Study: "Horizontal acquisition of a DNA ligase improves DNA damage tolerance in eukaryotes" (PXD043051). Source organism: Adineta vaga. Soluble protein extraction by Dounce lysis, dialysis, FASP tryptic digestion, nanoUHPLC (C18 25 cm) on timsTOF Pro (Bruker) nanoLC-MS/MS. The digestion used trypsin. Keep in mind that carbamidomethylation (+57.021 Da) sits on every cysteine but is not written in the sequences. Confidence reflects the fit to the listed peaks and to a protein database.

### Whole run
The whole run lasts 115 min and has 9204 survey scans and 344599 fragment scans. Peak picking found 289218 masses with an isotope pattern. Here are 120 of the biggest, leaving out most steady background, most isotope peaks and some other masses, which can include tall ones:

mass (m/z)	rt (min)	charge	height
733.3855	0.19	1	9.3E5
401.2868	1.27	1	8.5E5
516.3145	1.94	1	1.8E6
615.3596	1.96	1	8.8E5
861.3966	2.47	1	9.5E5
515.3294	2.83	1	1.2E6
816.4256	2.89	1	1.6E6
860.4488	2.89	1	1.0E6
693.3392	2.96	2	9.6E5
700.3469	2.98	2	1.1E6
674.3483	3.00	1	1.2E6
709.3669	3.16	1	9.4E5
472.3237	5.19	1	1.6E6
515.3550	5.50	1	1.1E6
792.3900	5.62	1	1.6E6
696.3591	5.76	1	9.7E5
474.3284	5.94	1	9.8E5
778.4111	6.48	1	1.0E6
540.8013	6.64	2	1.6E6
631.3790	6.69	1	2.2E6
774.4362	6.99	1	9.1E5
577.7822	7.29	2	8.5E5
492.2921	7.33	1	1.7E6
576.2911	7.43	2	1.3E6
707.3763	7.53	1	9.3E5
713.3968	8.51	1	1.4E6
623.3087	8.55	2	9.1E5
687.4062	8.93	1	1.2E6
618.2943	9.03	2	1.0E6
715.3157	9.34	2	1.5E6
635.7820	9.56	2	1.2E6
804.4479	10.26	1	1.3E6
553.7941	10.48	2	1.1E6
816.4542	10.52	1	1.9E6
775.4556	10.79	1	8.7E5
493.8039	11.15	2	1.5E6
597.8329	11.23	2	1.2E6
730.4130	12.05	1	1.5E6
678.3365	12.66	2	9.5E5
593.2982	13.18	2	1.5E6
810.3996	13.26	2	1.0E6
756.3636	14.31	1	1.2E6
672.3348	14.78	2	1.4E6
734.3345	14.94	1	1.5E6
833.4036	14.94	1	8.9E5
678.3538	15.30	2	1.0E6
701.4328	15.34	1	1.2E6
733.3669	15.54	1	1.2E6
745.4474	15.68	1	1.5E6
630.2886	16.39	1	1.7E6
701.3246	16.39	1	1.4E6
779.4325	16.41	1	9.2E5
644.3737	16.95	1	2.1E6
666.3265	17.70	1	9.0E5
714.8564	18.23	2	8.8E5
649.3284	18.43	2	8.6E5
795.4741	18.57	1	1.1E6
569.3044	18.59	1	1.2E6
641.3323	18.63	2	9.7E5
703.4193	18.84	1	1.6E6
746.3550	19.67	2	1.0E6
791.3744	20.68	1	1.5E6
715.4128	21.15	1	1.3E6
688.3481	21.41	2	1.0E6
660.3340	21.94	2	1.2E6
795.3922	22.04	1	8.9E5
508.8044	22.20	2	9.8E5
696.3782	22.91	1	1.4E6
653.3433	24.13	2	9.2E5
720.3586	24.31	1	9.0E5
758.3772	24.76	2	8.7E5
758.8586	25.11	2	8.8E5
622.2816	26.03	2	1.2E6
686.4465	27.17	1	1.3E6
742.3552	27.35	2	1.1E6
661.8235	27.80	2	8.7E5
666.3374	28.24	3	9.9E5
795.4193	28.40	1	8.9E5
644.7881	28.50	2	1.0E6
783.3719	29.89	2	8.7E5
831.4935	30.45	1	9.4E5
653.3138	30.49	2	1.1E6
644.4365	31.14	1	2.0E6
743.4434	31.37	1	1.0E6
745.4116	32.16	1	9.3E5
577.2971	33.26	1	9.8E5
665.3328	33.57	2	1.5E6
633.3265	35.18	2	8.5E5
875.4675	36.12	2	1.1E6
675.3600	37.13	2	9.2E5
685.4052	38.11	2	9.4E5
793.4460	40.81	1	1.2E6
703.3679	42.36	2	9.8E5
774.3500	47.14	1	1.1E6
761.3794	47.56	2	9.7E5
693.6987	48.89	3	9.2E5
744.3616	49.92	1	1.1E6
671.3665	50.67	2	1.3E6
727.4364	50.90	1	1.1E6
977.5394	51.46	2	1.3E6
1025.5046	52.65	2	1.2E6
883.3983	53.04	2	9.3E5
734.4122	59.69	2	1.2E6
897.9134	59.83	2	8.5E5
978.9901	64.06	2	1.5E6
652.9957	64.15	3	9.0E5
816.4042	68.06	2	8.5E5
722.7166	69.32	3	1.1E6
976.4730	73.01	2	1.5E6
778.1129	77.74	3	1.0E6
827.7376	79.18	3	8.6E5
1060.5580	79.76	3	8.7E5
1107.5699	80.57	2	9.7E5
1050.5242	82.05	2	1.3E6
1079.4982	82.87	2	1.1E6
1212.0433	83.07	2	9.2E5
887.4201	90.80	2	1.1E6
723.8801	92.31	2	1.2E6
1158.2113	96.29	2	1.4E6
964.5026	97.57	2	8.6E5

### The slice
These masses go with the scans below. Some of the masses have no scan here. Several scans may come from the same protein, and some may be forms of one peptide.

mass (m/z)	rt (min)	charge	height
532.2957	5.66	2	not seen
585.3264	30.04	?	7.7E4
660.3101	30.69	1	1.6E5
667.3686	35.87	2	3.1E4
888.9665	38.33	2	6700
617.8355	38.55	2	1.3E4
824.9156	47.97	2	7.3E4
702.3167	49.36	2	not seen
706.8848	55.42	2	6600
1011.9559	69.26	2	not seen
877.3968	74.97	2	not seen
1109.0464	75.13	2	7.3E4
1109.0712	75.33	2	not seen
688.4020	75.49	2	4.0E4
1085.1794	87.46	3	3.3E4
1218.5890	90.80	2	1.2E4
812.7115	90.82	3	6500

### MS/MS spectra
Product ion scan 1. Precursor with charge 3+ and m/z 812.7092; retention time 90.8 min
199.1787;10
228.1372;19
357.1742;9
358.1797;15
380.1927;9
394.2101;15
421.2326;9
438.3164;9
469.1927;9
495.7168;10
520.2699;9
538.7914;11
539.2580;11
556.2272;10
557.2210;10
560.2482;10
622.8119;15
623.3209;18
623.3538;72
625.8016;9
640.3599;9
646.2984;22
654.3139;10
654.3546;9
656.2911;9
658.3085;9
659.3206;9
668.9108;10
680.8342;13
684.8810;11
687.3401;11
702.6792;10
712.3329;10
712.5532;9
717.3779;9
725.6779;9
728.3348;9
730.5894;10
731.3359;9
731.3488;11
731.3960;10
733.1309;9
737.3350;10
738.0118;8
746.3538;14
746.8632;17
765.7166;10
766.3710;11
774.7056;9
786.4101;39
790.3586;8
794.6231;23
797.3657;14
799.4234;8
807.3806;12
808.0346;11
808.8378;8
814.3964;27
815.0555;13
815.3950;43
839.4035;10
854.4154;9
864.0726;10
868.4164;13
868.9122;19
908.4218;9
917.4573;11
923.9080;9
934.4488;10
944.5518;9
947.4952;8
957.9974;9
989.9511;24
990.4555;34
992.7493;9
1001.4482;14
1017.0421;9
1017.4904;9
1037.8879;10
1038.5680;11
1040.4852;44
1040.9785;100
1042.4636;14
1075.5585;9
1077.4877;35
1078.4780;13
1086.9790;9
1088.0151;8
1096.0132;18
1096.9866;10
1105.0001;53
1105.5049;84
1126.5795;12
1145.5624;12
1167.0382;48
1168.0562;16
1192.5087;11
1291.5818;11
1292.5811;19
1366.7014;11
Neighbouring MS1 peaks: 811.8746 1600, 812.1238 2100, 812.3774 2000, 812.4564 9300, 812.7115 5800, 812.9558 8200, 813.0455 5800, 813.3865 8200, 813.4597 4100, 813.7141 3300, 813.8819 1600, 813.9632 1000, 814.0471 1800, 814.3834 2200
Sequence: NLETDQIMSIVDCMYPLEHK
Probability correct: 99%
Protein: cGMP-dependent protein kinase (EDS130_LOCUS12676, A0A814DUU7, Adineta ricciae)
Identified fragments:
y5: 623.3538
y6: 786.4101
y7: 917.4573
y8: 1077.4877
y9: 1192.5087
y10: 1291.5818
y10²⁺: 646.2984
y12²⁺: 746.3538
y14²⁺: 868.4164
y16²⁺: 989.9511
y17²⁺: 1040.4852
y18²⁺: 1105.0001
y19³⁺: 774.7056
b2: 228.1372
b3: 357.1742
b7: 814.3964
b10: 1145.5624
y12-H2O²⁺: 737.3350
y18-H2O²⁺: 1096.0132
b5-NH3: 556.2272
b7-NH3: 797.3657
int. LEH: 380.1927
y14²⁺+i: 868.9122
y16²⁺+i: 990.4555
y17²⁺+i: 1040.9785
y18²⁺+i: 1105.5049

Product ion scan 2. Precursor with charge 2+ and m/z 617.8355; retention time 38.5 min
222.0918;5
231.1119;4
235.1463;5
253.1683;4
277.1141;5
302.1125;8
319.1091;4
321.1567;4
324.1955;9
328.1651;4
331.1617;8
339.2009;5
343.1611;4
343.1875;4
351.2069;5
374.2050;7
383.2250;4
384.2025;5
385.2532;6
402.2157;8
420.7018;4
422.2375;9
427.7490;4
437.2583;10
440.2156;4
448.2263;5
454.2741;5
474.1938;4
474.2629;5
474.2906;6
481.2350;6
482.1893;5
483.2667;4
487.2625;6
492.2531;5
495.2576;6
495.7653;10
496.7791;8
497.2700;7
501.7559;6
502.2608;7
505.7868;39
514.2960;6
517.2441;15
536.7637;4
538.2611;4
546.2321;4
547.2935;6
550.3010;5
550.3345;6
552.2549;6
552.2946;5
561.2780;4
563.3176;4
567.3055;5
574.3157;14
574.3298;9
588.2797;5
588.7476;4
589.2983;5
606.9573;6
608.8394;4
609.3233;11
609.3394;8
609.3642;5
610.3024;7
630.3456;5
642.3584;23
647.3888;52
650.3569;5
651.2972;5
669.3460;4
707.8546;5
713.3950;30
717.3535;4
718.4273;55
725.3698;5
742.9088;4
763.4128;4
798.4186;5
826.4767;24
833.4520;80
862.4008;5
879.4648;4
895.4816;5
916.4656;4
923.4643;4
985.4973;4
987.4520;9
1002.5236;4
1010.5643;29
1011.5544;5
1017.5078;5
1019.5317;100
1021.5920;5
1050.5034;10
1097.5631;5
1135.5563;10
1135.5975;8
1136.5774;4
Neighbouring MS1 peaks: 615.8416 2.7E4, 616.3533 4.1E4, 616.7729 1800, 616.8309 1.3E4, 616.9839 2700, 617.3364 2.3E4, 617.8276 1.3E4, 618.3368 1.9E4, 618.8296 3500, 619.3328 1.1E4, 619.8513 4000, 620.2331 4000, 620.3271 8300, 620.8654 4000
Sequence: SKWDAPVYIR
Probability correct: 95%
Protein: cGMP-dependent protein kinase (EDS130_LOCUS12676, A0A814DUU7, Adineta ricciae)
Identified fragments:
y4: 550.3345
y5: 647.3888
y5²⁺: 324.1955
y6: 718.4273
y7: 833.4520
y8: 1019.5317
y9²⁺: 574.3157
b3: 402.2157
b4: 517.2441
b5: 588.2797
y6-NH3²⁺: 351.2069
y8-NH3²⁺: 501.7559
b3-H2O: 384.2025
prec-NH3²⁺: 609.3233

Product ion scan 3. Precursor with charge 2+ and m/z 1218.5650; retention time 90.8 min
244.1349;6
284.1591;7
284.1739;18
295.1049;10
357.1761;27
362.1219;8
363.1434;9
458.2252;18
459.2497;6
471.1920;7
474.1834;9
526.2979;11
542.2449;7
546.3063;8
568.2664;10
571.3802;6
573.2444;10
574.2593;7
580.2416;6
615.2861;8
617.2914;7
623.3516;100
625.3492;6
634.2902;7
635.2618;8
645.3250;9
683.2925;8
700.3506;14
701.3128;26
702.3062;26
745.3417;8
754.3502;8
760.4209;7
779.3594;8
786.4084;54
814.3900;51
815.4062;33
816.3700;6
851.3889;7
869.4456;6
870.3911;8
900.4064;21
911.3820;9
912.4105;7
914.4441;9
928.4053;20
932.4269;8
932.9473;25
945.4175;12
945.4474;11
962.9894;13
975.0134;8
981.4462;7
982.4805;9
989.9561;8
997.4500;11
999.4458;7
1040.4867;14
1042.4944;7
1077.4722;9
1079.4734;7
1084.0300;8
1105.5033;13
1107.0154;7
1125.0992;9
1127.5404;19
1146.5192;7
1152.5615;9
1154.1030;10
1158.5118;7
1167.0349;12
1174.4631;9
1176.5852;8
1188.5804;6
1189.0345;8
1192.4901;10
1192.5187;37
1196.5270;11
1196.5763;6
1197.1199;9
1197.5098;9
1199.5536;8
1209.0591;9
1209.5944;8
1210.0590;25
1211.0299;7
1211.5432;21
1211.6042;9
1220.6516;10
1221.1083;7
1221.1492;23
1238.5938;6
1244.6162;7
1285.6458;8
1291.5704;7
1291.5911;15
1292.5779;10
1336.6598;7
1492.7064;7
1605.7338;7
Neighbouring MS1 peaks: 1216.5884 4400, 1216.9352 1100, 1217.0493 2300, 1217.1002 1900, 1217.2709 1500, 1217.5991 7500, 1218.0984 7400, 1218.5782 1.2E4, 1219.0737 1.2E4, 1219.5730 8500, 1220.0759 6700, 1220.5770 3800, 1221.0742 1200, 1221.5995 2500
The same neutral mass as scan 1, at another charge and at about the same time. Recurring here: scan 1's b7, y5, y6, y8, y9, y10, y16²⁺ and y17²⁺.
Sequence: NLETDQIMSIVDCMYPLEHK
Probability correct: 99%
Protein: cGMP-dependent protein kinase (EDS130_LOCUS12676, A0A814DUU7, Adineta ricciae)
Identified fragments:
y2: 284.1739
y4: 526.2979
y5: 623.3516
y6: 786.4084
y8: 1077.4722
y9: 1192.5187
y10: 1291.5911
y15²⁺: 932.4269
y16²⁺: 989.9561
y17²⁺: 1040.4867
b3: 357.1761
b4: 458.2252
b5: 573.2444
b6: 701.3128
b7: 814.3900
b8: 945.4474
b11: 1244.6162
y13-NH3: 1605.7338
y16-NH3²⁺: 981.4462
y19-H2O²⁺: 1152.5615
b6-H2O: 683.2925
b8-NH3: 928.4053
b10-H2O: 1127.5404
prec-NH3²⁺: 1210.0590
int. ETDQ: 474.1834

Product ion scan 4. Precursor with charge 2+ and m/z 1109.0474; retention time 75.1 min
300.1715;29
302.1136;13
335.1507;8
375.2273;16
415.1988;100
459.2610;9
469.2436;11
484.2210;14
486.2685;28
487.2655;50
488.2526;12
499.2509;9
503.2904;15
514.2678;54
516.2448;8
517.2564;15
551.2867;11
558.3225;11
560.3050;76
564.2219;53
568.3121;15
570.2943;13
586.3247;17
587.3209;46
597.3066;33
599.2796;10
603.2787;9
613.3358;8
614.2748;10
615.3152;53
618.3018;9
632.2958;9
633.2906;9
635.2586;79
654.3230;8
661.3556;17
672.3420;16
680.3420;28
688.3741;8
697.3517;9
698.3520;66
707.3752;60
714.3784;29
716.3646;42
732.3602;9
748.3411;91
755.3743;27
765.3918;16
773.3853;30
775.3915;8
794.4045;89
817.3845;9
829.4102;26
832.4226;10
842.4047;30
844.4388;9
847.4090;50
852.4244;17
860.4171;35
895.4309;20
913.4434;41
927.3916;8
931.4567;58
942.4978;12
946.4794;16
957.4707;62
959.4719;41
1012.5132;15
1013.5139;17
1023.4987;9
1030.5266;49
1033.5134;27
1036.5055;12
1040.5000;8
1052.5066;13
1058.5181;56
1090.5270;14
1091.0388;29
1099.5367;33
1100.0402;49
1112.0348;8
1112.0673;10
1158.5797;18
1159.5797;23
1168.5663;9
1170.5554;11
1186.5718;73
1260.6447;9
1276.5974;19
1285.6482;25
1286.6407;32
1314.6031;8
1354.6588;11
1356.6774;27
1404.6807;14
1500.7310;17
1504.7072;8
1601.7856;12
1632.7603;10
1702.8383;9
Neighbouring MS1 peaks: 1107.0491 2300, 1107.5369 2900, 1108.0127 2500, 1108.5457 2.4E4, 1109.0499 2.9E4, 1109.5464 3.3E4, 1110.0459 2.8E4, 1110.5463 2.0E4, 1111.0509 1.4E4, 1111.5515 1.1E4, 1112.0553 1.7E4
Sequence: IWDVTTGSAVQTYTFGSE(me)LK
Probability correct: 80%
Not ruled out: something else (20%)
Protein: Actin-interacting protein 1 (JYZ213_LOCUS25626, A0A819GEQ4, Adineta steineri), if the peptide is right
Identified fragments:
y16²⁺: 852.4244
y18²⁺: 959.4719
y19²⁺: 1052.5066
b2: 300.1715
b3: 415.1988
b4: 514.2678
b5: 615.3152
b6: 716.3646
b7: 773.3853
b8: 860.4171
b9: 931.4567
b10: 1030.5266
b11: 1158.5797
b5-H2O: 597.3066
b6-H2O: 698.3520
b7-H2O: 755.3743
b8-H2O: 842.4047
b9-H2O: 913.4434
b10-H2O: 1012.5132
b13-H2O: 1404.6807
a4: 486.2685
a5: 587.3209
a8: 832.4226
b10-H2O+i: 1013.5139
b11+i: 1159.5797

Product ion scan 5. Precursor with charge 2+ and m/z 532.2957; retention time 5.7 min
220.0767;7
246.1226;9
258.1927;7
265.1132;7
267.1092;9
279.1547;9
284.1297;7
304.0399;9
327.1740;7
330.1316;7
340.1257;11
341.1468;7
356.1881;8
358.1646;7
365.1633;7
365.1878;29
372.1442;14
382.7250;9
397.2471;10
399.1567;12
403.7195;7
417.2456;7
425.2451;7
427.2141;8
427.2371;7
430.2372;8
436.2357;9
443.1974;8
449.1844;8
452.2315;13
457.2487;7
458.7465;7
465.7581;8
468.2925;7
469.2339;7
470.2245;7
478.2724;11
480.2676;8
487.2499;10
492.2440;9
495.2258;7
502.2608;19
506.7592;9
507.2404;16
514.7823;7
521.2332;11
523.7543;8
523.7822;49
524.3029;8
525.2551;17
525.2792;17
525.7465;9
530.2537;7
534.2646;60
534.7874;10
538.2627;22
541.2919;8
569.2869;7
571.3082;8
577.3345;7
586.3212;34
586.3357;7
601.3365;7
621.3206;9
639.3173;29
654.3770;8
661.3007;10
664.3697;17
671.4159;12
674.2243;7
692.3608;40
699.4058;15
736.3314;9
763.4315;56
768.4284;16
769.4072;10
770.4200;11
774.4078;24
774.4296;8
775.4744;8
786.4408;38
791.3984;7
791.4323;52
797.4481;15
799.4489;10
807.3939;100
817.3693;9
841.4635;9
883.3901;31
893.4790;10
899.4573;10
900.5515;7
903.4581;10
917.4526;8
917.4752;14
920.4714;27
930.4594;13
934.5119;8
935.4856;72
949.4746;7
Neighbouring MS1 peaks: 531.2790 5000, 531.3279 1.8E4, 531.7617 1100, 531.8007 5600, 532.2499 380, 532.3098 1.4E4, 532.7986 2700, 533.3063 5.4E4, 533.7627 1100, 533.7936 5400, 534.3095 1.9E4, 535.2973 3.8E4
Sequence: KKDDVISMK
Probability correct: 99%
Protein: cGMP-dependent protein kinase (EDS130_LOCUS12676, A0A814DUU7, Adineta ricciae)
Identified fragments:
y3: 365.1878
y4: 478.2724
y5: 577.3345
y6: 692.3608
y7: 807.3939
y8: 935.4856
b4: 487.2499
b5: 586.3212
b6: 699.4058
b7: 786.4408
b8: 917.4752
b4-H2O: 469.2339
b4-NH3: 470.2245
b5-NH3: 569.2869
b7-H2O: 768.4284
b7-NH3: 769.4072
b8-H2O: 899.4573
prec-NH3²⁺: 523.7822
int. DDV: 330.1316

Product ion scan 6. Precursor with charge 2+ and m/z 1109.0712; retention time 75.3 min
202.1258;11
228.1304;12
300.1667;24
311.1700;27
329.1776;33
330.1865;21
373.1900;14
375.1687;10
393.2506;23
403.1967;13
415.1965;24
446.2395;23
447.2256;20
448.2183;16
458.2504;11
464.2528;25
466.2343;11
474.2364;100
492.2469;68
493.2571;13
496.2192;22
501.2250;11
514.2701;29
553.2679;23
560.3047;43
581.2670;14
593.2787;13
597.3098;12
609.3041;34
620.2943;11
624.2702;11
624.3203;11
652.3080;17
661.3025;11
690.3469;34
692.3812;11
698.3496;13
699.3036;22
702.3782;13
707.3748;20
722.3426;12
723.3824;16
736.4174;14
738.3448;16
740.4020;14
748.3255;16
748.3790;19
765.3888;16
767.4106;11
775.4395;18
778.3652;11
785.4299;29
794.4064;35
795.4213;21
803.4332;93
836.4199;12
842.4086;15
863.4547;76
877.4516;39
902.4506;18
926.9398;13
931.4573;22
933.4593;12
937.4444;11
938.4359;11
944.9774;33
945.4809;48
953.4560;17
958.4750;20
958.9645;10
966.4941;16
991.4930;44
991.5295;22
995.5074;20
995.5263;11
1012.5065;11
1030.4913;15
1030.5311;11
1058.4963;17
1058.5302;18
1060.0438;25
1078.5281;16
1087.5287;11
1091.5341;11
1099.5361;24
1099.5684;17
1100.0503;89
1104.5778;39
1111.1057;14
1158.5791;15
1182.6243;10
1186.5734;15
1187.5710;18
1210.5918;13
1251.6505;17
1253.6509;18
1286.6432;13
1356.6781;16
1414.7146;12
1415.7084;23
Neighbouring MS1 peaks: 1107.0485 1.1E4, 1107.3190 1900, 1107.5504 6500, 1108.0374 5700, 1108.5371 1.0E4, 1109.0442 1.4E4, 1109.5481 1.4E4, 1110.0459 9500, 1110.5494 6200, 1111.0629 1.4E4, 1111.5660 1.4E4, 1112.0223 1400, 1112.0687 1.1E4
Sequence: IWDVTTGSAVQTYTFGSE(me)LK
Probability correct: 35%
Not ruled out: something else (65%)
Protein: Actin-interacting protein 1 (JYZ213_LOCUS25626, A0A819GEQ4, Adineta steineri), if the peptide is right
Identified fragments:
y7: 795.4213
y8: 958.4750
y10: 1187.5710
y11: 1286.6432
b2: 300.1667
b3: 415.1965
b4: 514.2701
b9: 931.4573
b10: 1030.5311
b11: 1158.5791
b5-H2O: 597.3098
b6-H2O: 698.3496
b8-H2O: 842.4086
b10-H2O: 1012.5065
prec-H2O²⁺: 1100.0503

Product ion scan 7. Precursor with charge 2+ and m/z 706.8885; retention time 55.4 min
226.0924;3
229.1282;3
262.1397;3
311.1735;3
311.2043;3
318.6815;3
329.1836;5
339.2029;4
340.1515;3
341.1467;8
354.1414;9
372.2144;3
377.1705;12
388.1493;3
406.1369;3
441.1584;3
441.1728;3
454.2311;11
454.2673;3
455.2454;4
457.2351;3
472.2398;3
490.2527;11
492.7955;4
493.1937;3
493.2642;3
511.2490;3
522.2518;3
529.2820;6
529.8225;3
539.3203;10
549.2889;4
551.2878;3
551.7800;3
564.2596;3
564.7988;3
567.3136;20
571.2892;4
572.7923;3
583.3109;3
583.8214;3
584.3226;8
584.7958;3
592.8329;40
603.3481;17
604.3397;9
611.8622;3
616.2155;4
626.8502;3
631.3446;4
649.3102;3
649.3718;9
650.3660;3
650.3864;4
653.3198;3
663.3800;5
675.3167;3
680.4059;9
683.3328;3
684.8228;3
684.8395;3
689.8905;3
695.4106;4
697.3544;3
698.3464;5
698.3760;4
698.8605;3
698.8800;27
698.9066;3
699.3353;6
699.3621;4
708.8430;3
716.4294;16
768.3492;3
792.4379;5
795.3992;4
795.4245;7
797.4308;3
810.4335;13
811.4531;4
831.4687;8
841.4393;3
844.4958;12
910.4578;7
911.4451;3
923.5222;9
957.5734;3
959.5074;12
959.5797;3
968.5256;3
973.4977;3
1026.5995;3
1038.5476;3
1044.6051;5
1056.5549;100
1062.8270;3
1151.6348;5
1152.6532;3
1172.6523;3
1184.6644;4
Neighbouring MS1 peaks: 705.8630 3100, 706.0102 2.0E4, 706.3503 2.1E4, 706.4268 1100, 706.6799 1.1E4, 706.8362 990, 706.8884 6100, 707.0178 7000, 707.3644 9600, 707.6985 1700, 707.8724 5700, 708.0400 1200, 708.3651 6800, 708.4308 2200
Sequence: DLKPENLLLDDK
Probability correct: 99%
Protein: cGMP-dependent protein kinase (EDS130_LOCUS12676, A0A814DUU7, Adineta ricciae)
Identified fragments:
y2: 262.1397
y3: 377.1705
y4: 490.2527
y6: 716.4294
y8: 959.5074
y9: 1056.5549
y10: 1184.6644
y10²⁺: 592.8329
y11²⁺: 649.3718
b4: 454.2673
b5: 583.3109
b6: 697.3544
b7: 810.4335
b8: 923.5222
b10: 1151.6348
y4-H2O: 472.2398
y9-H2O: 1038.5476
y10-H2O²⁺: 583.8214
y10-NH3²⁺: 584.3226
b3-H2O: 339.2029
b7-H2O: 792.4379
b10-H2O²⁺: 567.3136
prec-NH3²⁺: 698.3760
int. PEN: 341.1467
int. PENL: 454.2311

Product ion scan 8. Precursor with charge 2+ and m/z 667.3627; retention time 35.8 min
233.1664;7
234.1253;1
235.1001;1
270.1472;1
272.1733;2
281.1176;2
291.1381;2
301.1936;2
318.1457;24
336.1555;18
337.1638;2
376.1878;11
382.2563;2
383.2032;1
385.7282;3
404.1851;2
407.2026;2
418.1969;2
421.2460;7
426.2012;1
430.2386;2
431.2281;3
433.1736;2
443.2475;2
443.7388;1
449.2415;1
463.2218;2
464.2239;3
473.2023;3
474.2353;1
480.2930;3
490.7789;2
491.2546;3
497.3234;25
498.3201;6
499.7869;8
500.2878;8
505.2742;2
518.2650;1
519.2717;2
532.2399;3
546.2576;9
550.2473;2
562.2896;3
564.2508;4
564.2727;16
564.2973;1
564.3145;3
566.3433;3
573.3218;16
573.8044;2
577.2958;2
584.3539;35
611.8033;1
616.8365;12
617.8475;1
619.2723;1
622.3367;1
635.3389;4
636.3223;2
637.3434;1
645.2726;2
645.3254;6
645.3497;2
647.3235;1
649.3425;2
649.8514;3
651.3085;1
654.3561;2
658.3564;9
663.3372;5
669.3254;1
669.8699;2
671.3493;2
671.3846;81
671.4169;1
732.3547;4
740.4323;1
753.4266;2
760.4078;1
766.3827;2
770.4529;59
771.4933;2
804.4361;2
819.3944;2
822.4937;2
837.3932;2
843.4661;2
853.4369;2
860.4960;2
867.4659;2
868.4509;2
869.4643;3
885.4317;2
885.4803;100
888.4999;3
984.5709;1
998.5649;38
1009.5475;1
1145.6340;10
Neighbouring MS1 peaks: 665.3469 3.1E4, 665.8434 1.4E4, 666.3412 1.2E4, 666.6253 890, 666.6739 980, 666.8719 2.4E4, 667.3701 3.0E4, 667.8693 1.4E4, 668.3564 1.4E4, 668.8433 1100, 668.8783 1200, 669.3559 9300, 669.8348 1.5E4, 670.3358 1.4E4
Sequence: TSFLDVSSPKPR
Probability correct: 99%
Protein: cGMP-dependent protein kinase (EDS130_LOCUS12676, A0A814DUU7, Adineta ricciae)
Identified fragments:
y2: 272.1733
y4: 497.3234
y5: 584.3539
y6: 671.3846
y7: 770.4529
y7²⁺: 385.7282
y8: 885.4803
y8²⁺: 443.2475
y9: 998.5649
y9²⁺: 499.7869
y10: 1145.6340
y10²⁺: 573.3218
y11²⁺: 616.8365
b3: 336.1555
b4: 449.2415
b5: 564.2727
b6: 663.3372
b8: 837.3932
y3-H2O: 382.2563
y4-NH3: 480.2930
y5-H2O: 566.3433
y6-NH3: 654.3561
y7-NH3: 753.4266
y8-H2O: 867.4659
y8-NH3: 868.4509
y9-H2O²⁺: 490.7789
y10-H2O²⁺: 564.3145
b3-H2O: 318.1457
b4-H2O: 431.2281
b5-H2O: 546.2576
b6-H2O: 645.3254
b7-H2O: 732.3547
b8-H2O: 819.3944
a4: 421.2460
a6: 635.3389
prec-H2O²⁺: 658.3564
int. FLD: 376.1878
int. SFLD: 463.2218
y9²⁺+i: 500.2878

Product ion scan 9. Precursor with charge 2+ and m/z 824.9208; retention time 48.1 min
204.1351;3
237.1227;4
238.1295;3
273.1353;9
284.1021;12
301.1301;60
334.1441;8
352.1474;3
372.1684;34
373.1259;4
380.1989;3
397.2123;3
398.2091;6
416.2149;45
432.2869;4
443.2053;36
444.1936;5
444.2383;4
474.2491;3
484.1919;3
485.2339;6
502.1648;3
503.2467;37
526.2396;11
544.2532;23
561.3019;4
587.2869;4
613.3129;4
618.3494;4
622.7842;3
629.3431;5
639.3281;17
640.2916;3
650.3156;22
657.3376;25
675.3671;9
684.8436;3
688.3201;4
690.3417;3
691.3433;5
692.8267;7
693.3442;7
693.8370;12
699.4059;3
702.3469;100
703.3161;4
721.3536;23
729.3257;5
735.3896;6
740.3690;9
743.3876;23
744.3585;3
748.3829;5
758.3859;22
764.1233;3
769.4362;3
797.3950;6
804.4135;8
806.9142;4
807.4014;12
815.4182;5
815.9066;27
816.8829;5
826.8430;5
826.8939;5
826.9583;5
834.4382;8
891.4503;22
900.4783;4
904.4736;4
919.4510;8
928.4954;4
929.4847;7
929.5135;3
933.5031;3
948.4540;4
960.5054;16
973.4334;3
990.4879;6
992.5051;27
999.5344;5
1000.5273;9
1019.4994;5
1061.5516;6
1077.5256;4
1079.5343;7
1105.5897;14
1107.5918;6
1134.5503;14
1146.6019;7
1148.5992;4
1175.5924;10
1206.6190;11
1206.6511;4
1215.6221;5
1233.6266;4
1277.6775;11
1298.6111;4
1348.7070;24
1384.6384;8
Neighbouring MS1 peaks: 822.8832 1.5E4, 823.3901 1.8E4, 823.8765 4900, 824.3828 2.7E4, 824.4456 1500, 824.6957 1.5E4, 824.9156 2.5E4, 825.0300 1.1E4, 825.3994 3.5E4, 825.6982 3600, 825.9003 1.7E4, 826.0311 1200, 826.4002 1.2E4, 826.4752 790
Sequence: YHAATITGLAFSPDGK
Probability correct: 99%
Protein: Actin-interacting protein 1 (JYZ213_LOCUS25626, A0A819GEQ4, Adineta steineri)
Identified fragments:
y2: 204.1351
y4: 416.2149
y5: 503.2467
y6: 650.3156
y7: 721.3536
y8: 834.4382
y9: 891.4503
y10: 992.5051
y11: 1105.5897
y12: 1206.6511
y13: 1277.6775
y14: 1348.7070
y15²⁺: 743.3876
b2: 301.1301
b3: 372.1684
b4: 443.2053
b5: 544.2532
b6: 657.3376
b7: 758.3859
b9: 928.4954
b10: 999.5344
b11: 1146.6019
b12: 1233.6266
y4-H2O: 398.2091
y5-H2O: 485.2339
b5-H2O: 526.2396
b7-H2O: 740.3690
b8-H2O: 797.3950
b12-H2O: 1215.6221
a2: 273.1353
a6: 629.3431

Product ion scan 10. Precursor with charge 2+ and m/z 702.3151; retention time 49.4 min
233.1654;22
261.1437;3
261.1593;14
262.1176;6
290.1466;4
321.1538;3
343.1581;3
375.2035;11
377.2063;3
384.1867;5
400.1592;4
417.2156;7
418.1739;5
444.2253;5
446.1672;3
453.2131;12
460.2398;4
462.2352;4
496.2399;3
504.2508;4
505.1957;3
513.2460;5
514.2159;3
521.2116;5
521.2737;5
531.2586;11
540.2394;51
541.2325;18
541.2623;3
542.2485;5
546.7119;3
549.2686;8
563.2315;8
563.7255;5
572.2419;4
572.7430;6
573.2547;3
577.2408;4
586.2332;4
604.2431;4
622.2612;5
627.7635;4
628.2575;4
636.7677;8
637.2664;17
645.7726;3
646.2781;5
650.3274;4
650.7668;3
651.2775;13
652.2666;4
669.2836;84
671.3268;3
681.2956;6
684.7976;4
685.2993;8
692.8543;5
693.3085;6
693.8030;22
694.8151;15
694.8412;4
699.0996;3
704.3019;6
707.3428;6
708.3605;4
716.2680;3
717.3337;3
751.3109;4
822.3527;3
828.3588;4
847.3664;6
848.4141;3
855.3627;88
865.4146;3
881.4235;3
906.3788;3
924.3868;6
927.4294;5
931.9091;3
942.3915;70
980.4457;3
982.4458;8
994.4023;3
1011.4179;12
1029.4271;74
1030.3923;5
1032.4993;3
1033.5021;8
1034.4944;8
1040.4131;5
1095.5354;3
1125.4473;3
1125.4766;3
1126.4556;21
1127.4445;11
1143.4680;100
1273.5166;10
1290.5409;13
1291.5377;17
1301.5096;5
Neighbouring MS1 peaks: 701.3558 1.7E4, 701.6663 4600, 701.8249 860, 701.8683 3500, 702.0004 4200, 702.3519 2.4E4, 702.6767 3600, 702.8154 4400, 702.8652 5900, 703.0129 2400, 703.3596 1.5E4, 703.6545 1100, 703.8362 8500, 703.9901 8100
Sequence: LFNSSWESYDR
Probability correct: 99%
Protein: Actin-interacting protein 1 (JYZ213_LOCUS25626, A0A819GEQ4, Adineta steineri)
Identified fragments:
y2: 290.1466
y3: 453.2131
y4: 540.2394
y5: 669.2836
y6: 855.3627
y7: 942.3915
y8: 1029.4271
y9: 1143.4680
y9²⁺: 572.2419
y10: 1290.5409
y10²⁺: 645.7726
b2: 261.1593
b3: 375.2035
b4: 462.2352
b5: 549.2686
y5-H2O: 651.2775
y7-H2O: 924.3868
y8-H2O: 1011.4179
y9-H2O: 1125.4473
y9-NH3: 1126.4556
y9-H2O²⁺: 563.2315
y9-NH3²⁺: 563.7255
y10-NH3: 1273.5166
y10-H2O²⁺: 636.7677
y10-NH3²⁺: 637.2664
b4-H2O: 444.2253
b5-H2O: 531.2586
b6-H2O: 717.3337
b7-NH3: 847.3664
a2: 233.1654
a5: 521.2737
prec-H2O²⁺: 693.3085
prec-NH3²⁺: 693.8030
int. FN: 262.1176
y9²⁺+i: 572.7430
y10+i: 1291.5377

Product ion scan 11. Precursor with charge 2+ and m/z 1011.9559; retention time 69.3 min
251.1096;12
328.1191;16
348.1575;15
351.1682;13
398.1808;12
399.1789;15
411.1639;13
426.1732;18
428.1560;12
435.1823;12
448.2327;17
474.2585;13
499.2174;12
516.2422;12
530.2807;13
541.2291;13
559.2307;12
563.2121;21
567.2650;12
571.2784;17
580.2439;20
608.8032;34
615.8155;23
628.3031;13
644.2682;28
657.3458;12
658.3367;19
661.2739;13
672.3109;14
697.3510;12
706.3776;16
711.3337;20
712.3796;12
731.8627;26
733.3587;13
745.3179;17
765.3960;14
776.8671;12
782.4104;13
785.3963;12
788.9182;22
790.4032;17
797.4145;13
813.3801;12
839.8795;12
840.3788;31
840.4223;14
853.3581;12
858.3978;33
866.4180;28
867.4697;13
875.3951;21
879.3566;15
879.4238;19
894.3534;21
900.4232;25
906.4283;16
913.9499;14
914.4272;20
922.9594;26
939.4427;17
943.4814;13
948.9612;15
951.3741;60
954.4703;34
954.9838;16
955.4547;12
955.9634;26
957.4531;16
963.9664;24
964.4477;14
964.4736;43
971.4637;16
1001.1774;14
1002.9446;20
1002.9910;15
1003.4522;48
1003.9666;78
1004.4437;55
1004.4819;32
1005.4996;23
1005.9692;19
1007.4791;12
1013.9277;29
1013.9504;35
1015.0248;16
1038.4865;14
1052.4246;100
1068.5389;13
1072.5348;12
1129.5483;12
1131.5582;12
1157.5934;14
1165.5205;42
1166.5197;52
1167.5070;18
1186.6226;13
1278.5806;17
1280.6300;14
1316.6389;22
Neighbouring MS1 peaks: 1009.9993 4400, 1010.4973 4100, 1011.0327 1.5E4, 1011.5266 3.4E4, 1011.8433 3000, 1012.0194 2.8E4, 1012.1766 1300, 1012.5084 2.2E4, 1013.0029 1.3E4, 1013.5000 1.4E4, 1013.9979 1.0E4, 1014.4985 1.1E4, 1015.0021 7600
Sequence: WLDNDTLLTGGNDCCLR
Probability correct: 85%
Not ruled out: something else (15%)
Protein: Actin-interacting protein 1 (JYZ213_LOCUS25626, A0A819GEQ4, Adineta steineri)
Identified fragments:
y3: 448.2327
y7: 894.3534
y8: 951.3741
y9: 1052.4246
y10: 1165.5205
y11: 1278.5806
b5: 644.2682
b6: 745.3179
b7: 858.3978
b9: 1072.5348
b10: 1129.5483
y15-H2O²⁺: 853.3581
b7-H2O: 840.3788
prec-H2O²⁺: 1002.9446
y10+i: 1166.5197

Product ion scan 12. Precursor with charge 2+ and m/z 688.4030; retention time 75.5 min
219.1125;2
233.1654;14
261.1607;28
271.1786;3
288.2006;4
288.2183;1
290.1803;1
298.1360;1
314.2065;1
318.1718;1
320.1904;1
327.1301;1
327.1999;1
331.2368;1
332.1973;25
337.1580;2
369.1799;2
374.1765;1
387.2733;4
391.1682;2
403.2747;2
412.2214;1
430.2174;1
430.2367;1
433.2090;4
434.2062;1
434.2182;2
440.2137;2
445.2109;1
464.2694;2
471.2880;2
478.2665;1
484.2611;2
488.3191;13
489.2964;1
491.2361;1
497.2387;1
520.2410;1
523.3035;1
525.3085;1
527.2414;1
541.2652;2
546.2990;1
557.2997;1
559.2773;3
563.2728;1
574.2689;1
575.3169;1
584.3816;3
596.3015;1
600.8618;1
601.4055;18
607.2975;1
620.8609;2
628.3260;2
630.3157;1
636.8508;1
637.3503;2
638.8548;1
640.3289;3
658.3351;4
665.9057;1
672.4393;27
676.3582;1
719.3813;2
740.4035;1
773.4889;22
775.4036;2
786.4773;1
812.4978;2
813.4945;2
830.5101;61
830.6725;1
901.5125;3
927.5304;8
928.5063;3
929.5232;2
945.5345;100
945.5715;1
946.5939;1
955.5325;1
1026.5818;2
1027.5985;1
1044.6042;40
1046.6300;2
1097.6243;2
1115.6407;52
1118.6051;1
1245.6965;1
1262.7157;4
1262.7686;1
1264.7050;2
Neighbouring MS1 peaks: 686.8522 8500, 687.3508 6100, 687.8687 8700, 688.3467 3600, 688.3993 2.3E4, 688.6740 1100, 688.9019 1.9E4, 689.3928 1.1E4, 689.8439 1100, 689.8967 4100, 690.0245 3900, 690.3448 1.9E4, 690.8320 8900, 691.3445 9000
Sequence: IFAVDGTALTVLR
Probability correct: 99%
Protein: Actin-interacting protein 1 (JYZ213_LOCUS25626, A0A819GEQ4, Adineta steineri)
Identified fragments:
y2: 288.2006
y3: 387.2733
y4: 488.3191
y5: 601.4055
y6: 672.4393
y7: 773.4889
y8: 830.5101
y9: 945.5345
y10: 1044.6042
y11: 1115.6407
y12: 1262.7157
b2: 261.1607
b3: 332.1973
b5: 546.2990
b8: 775.4036
y2-NH3: 271.1786
y4-NH3: 471.2880
y5-NH3: 584.3816
y8-H2O: 812.4978
y8-NH3: 813.4945
y9-H2O: 927.5304
y9-NH3: 928.5063
y9-H2O²⁺: 464.2694
y10-H2O: 1026.5818
y11-H2O: 1097.6243
y12-NH3: 1245.6965
a2: 233.1654
int. FA: 219.1125
int. LTV: 314.2065
int. FAVD: 433.2090

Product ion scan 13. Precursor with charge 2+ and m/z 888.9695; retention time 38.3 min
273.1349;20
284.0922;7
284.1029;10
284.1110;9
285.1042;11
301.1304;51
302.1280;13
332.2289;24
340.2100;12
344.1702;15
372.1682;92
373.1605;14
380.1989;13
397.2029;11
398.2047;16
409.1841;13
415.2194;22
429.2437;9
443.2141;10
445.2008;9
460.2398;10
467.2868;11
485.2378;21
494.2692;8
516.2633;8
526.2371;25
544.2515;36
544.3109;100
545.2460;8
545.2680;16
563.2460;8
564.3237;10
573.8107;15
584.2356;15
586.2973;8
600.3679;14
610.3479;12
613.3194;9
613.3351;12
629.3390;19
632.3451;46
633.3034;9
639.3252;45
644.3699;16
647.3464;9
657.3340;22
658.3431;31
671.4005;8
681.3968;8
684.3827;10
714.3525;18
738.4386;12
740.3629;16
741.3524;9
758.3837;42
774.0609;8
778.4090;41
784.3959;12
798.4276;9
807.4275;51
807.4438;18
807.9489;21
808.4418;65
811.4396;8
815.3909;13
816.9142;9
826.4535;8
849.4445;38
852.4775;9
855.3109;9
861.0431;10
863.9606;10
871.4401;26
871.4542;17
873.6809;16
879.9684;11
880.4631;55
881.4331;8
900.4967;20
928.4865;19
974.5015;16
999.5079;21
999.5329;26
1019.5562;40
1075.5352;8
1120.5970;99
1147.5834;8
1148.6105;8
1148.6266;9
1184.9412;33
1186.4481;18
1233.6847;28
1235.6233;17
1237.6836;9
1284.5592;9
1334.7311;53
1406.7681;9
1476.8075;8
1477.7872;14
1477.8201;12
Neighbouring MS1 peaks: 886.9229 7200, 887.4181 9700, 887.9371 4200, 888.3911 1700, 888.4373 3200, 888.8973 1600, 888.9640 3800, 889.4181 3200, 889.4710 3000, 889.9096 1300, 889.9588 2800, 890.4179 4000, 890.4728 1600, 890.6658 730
Relative to scan 9, the neutral mass is about 128.10 Da heavier. Shared peaks include that scan's b2, b3, b5, b6, b7, b9 and b10. Moved by the same mass: scan 9's y2 to 332.2289 (y3 here), y4 to 544.3109 (y5 here), y6 to 778.4090 (y7 here), y7 to 849.4445 (y8 here), y9 to 1019.5562 (y10 here).
Sequence: YHAATITGLAFSPDGKK
Probability correct: 99%
Protein: Actin-interacting protein 1 (JYZ213_LOCUS25626, A0A819GEQ4, Adineta steineri)
Identified fragments:
y3: 332.2289
y5: 544.3109
y7: 778.4090
y8: 849.4445
y10: 1019.5562
y11: 1120.5970
y12: 1233.6847
y13: 1334.7311
y15: 1476.8075
y16²⁺: 807.4438
b2: 301.1304
b3: 372.1682
b5: 544.2515
b6: 657.3340
b7: 758.3837
b8: 815.3909
b9: 928.4865
b10: 999.5329
b11²⁺: 573.8107
y4-H2O: 429.2437
y6-H2O: 613.3351
y16-H2O²⁺: 798.4276
b5-H2O: 526.2371
b6-H2O: 639.3252
b7-H2O: 740.3629
b14-H2O²⁺: 714.3525
a2: 273.1349
a3: 344.1702
a6: 629.3390
a9: 900.4967
prec-H2O²⁺: 879.9684
prec-NH3²⁺: 880.4631
int. PDGK: 398.2047
y16²⁺+i: 807.9489
y15+i: 1477.8201

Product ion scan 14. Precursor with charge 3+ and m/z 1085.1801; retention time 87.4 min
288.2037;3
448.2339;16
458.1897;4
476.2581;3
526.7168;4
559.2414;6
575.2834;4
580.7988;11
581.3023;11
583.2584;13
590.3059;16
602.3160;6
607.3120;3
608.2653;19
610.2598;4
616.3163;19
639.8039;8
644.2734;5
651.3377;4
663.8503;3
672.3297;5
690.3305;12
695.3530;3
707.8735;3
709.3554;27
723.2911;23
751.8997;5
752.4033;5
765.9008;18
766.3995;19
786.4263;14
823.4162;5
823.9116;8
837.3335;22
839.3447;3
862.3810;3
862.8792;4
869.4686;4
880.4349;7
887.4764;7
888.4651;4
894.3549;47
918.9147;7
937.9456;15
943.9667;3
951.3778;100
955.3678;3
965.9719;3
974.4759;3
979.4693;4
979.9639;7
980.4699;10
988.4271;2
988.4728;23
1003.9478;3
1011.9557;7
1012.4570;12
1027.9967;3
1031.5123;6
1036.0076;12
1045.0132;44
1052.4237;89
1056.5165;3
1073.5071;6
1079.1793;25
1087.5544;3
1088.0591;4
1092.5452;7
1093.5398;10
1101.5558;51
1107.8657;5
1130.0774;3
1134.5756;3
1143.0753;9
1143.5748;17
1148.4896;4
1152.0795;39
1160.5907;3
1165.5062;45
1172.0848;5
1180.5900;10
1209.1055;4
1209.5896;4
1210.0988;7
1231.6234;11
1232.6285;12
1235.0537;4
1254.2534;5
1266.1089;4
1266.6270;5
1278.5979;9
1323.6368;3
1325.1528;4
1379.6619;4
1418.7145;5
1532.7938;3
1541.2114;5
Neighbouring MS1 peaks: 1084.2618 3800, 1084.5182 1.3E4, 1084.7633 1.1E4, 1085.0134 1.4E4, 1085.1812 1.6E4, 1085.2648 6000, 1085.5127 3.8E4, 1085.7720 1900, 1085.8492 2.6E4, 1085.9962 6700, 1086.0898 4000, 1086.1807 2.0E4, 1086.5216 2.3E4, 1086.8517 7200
Relative to scan 11, the neutral mass is about 1230.62 Da heavier. Shared peaks include that scan's y3, y7, y8, y9, y10 and y11.
Sequence: GAHPLNPVTCLAWLDNDTLLTGGNDCCLR
Probability correct: 99%
Protein: Actin-interacting protein 1 (JYZ213_LOCUS25626, A0A819GEQ4, Adineta steineri)
Identified fragments:
y2: 288.2037
y3: 448.2339
y4: 608.2653
y5: 723.2911
y6: 837.3335
y7: 894.3549
y8: 951.3778
y9: 1052.4237
y9²⁺: 526.7168
y10: 1165.5062
y10²⁺: 583.2584
y11: 1278.5979
y11²⁺: 639.8039
y12²⁺: 690.3305
y15²⁺: 862.3810
y16²⁺: 918.9147
y17²⁺: 1011.9557
b5: 476.2581
b6: 590.3059
b8: 786.4263
b9: 887.4764
b11: 1160.5907
b11²⁺: 580.7988
b12: 1231.6234
b12²⁺: 616.3163
b13²⁺: 709.3554
b14²⁺: 765.9008
b15²⁺: 823.4162
b16²⁺: 880.4349
b17²⁺: 937.9456
b18²⁺: 988.4728
b19²⁺: 1045.0132
b20²⁺: 1101.5558
b21²⁺: 1152.0795
b22²⁺: 1180.5900
b23²⁺: 1209.1055
b25²⁺: 1323.6368
y10-NH3: 1148.4896
b9-H2O: 869.4686
b12-H2O²⁺: 607.3120
b18-H2O²⁺: 979.4693
b18-NH3²⁺: 979.9639
b19-H2O²⁺: 1036.0076
b20-H2O²⁺: 1092.5452
b21-H2O²⁺: 1143.0753
b22-NH3²⁺: 1172.0848
prec-H2O³⁺: 1079.1793
int. LDND: 458.1897
b11²⁺+i: 581.3023
b14²⁺+i: 766.3995
b15²⁺+i: 823.9116
y15²⁺+i: 862.8792
b18-NH3²⁺+i: 980.4699
y17²⁺+i: 1012.4570
b21-H2O²⁺+i: 1143.5748
b12+i: 1232.6285

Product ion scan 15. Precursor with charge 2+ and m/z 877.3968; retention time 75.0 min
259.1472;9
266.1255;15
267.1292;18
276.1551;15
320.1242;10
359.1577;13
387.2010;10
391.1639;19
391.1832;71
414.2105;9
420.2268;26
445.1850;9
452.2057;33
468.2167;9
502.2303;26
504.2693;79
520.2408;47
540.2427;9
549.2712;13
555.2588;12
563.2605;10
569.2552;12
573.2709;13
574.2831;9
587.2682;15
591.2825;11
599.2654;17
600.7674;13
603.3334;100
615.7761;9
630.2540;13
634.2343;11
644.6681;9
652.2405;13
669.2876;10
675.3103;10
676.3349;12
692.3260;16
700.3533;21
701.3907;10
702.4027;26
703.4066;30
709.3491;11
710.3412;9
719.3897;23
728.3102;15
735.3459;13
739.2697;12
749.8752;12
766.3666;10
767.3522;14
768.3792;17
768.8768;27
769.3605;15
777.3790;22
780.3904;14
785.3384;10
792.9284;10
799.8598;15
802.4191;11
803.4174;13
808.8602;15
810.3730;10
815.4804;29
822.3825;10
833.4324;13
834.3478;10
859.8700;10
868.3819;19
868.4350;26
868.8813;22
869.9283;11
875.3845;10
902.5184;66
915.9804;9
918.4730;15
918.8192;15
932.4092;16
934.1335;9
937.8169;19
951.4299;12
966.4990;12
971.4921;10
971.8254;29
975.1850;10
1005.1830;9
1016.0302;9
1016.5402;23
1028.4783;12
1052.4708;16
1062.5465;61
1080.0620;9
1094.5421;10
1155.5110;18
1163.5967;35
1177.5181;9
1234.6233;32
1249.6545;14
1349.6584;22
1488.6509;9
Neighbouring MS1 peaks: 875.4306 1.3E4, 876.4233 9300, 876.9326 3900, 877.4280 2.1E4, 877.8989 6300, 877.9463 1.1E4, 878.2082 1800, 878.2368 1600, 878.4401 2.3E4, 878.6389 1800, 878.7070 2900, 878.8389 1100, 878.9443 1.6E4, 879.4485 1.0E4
Sequence: HQWFEGFSWECLK
Probability correct: 99%
Protein: cGMP-dependent protein kinase (EDS130_LOCUS12676, A0A814DUU7, Adineta ricciae)
Identified fragments:
y3: 420.2268
y4: 549.2712
y5: 735.3459
y6: 822.3825
y9: 1155.5110
y11: 1488.6509
y12²⁺: 808.8602
b2: 266.1255
b3: 452.2057
b4: 599.2654
b5: 728.3102
b6: 785.3384
b7: 932.4092
y7-H2O: 951.4299
y9-H2O²⁺: 569.2552
y12-H2O²⁺: 799.8598
prec-H2O²⁺: 868.3819
prec-NH3²⁺: 868.8813
Probable second peptide in the scan: LTDEAMDVLGFTADEK (2+), giving y2 276.1551, y3 391.1832, y7 767.3522, b8 875.3845, y10 1094.5421

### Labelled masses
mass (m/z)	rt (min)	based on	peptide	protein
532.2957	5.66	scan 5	KKDDVISMK	cGMP-dependent protein kinase (A0A814DUU7)
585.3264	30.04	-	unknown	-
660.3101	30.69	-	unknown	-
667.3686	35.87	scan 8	TSFLDVSSPKPR	cGMP-dependent protein kinase (A0A814DUU7)
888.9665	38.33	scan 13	YHAATITGLAFSPDGKK	Actin-interacting protein 1 (A0A819GEQ4)
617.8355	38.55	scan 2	SKWDAPVYIR	cGMP-dependent protein kinase (A0A814DUU7)
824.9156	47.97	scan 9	YHAATITGLAFSPDGK	Actin-interacting protein 1 (A0A819GEQ4)
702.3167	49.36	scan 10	LFNSSWESYDR	Actin-interacting protein 1 (A0A819GEQ4)
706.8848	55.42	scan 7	DLKPENLLLDDK	cGMP-dependent protein kinase (A0A814DUU7)
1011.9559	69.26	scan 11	WLDNDTLLTGGNDCCLR	Actin-interacting protein 1 (A0A819GEQ4)
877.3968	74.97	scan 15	HQWFEGFSWECLK	cGMP-dependent protein kinase (A0A814DUU7)
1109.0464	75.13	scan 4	IWDVTTGSAVQTYTFGSE(me)LK (uncertain)	Actin-interacting protein 1 (A0A819GEQ4), if the peptide is right
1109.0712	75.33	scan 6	IWDVTTGSAVQTYTFGSE(me)LK (only a guess)	Actin-interacting protein 1 (A0A819GEQ4), if the peptide is right
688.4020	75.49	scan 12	IFAVDGTALTVLR	Actin-interacting protein 1 (A0A819GEQ4)
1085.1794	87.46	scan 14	GAHPLNPVTCLAWLDNDTLLTGGNDCCLR	Actin-interacting protein 1 (A0A819GEQ4)
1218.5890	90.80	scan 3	NLETDQIMSIVDCMYPLEHK	cGMP-dependent protein kinase (A0A814DUU7)
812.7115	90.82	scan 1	NLETDQIMSIVDCMYPLEHK	cGMP-dependent protein kinase (A0A814DUU7)

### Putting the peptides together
- Scans 1, 2, 3, 5, 7, 8 and 15: 6 peptides of cGMP-dependent protein kinase (EDS130_LOCUS12676, A0A814DUU7, Adineta ricciae). These scans cover residues 39-47, 90-101, 150-169, 317-326, 528-539 and 660-672 of its 715 residues.
- Scans 9, 10, 11, 12, 13 and 14: 6 peptides of Actin-interacting protein 1 (JYZ213_LOCUS25626, A0A819GEQ4, Adineta steineri). These scans cover residues 390-400, 469-481, 528-544 and 570-598 of its 604 residues. Scans 4 and 6 may belong here too.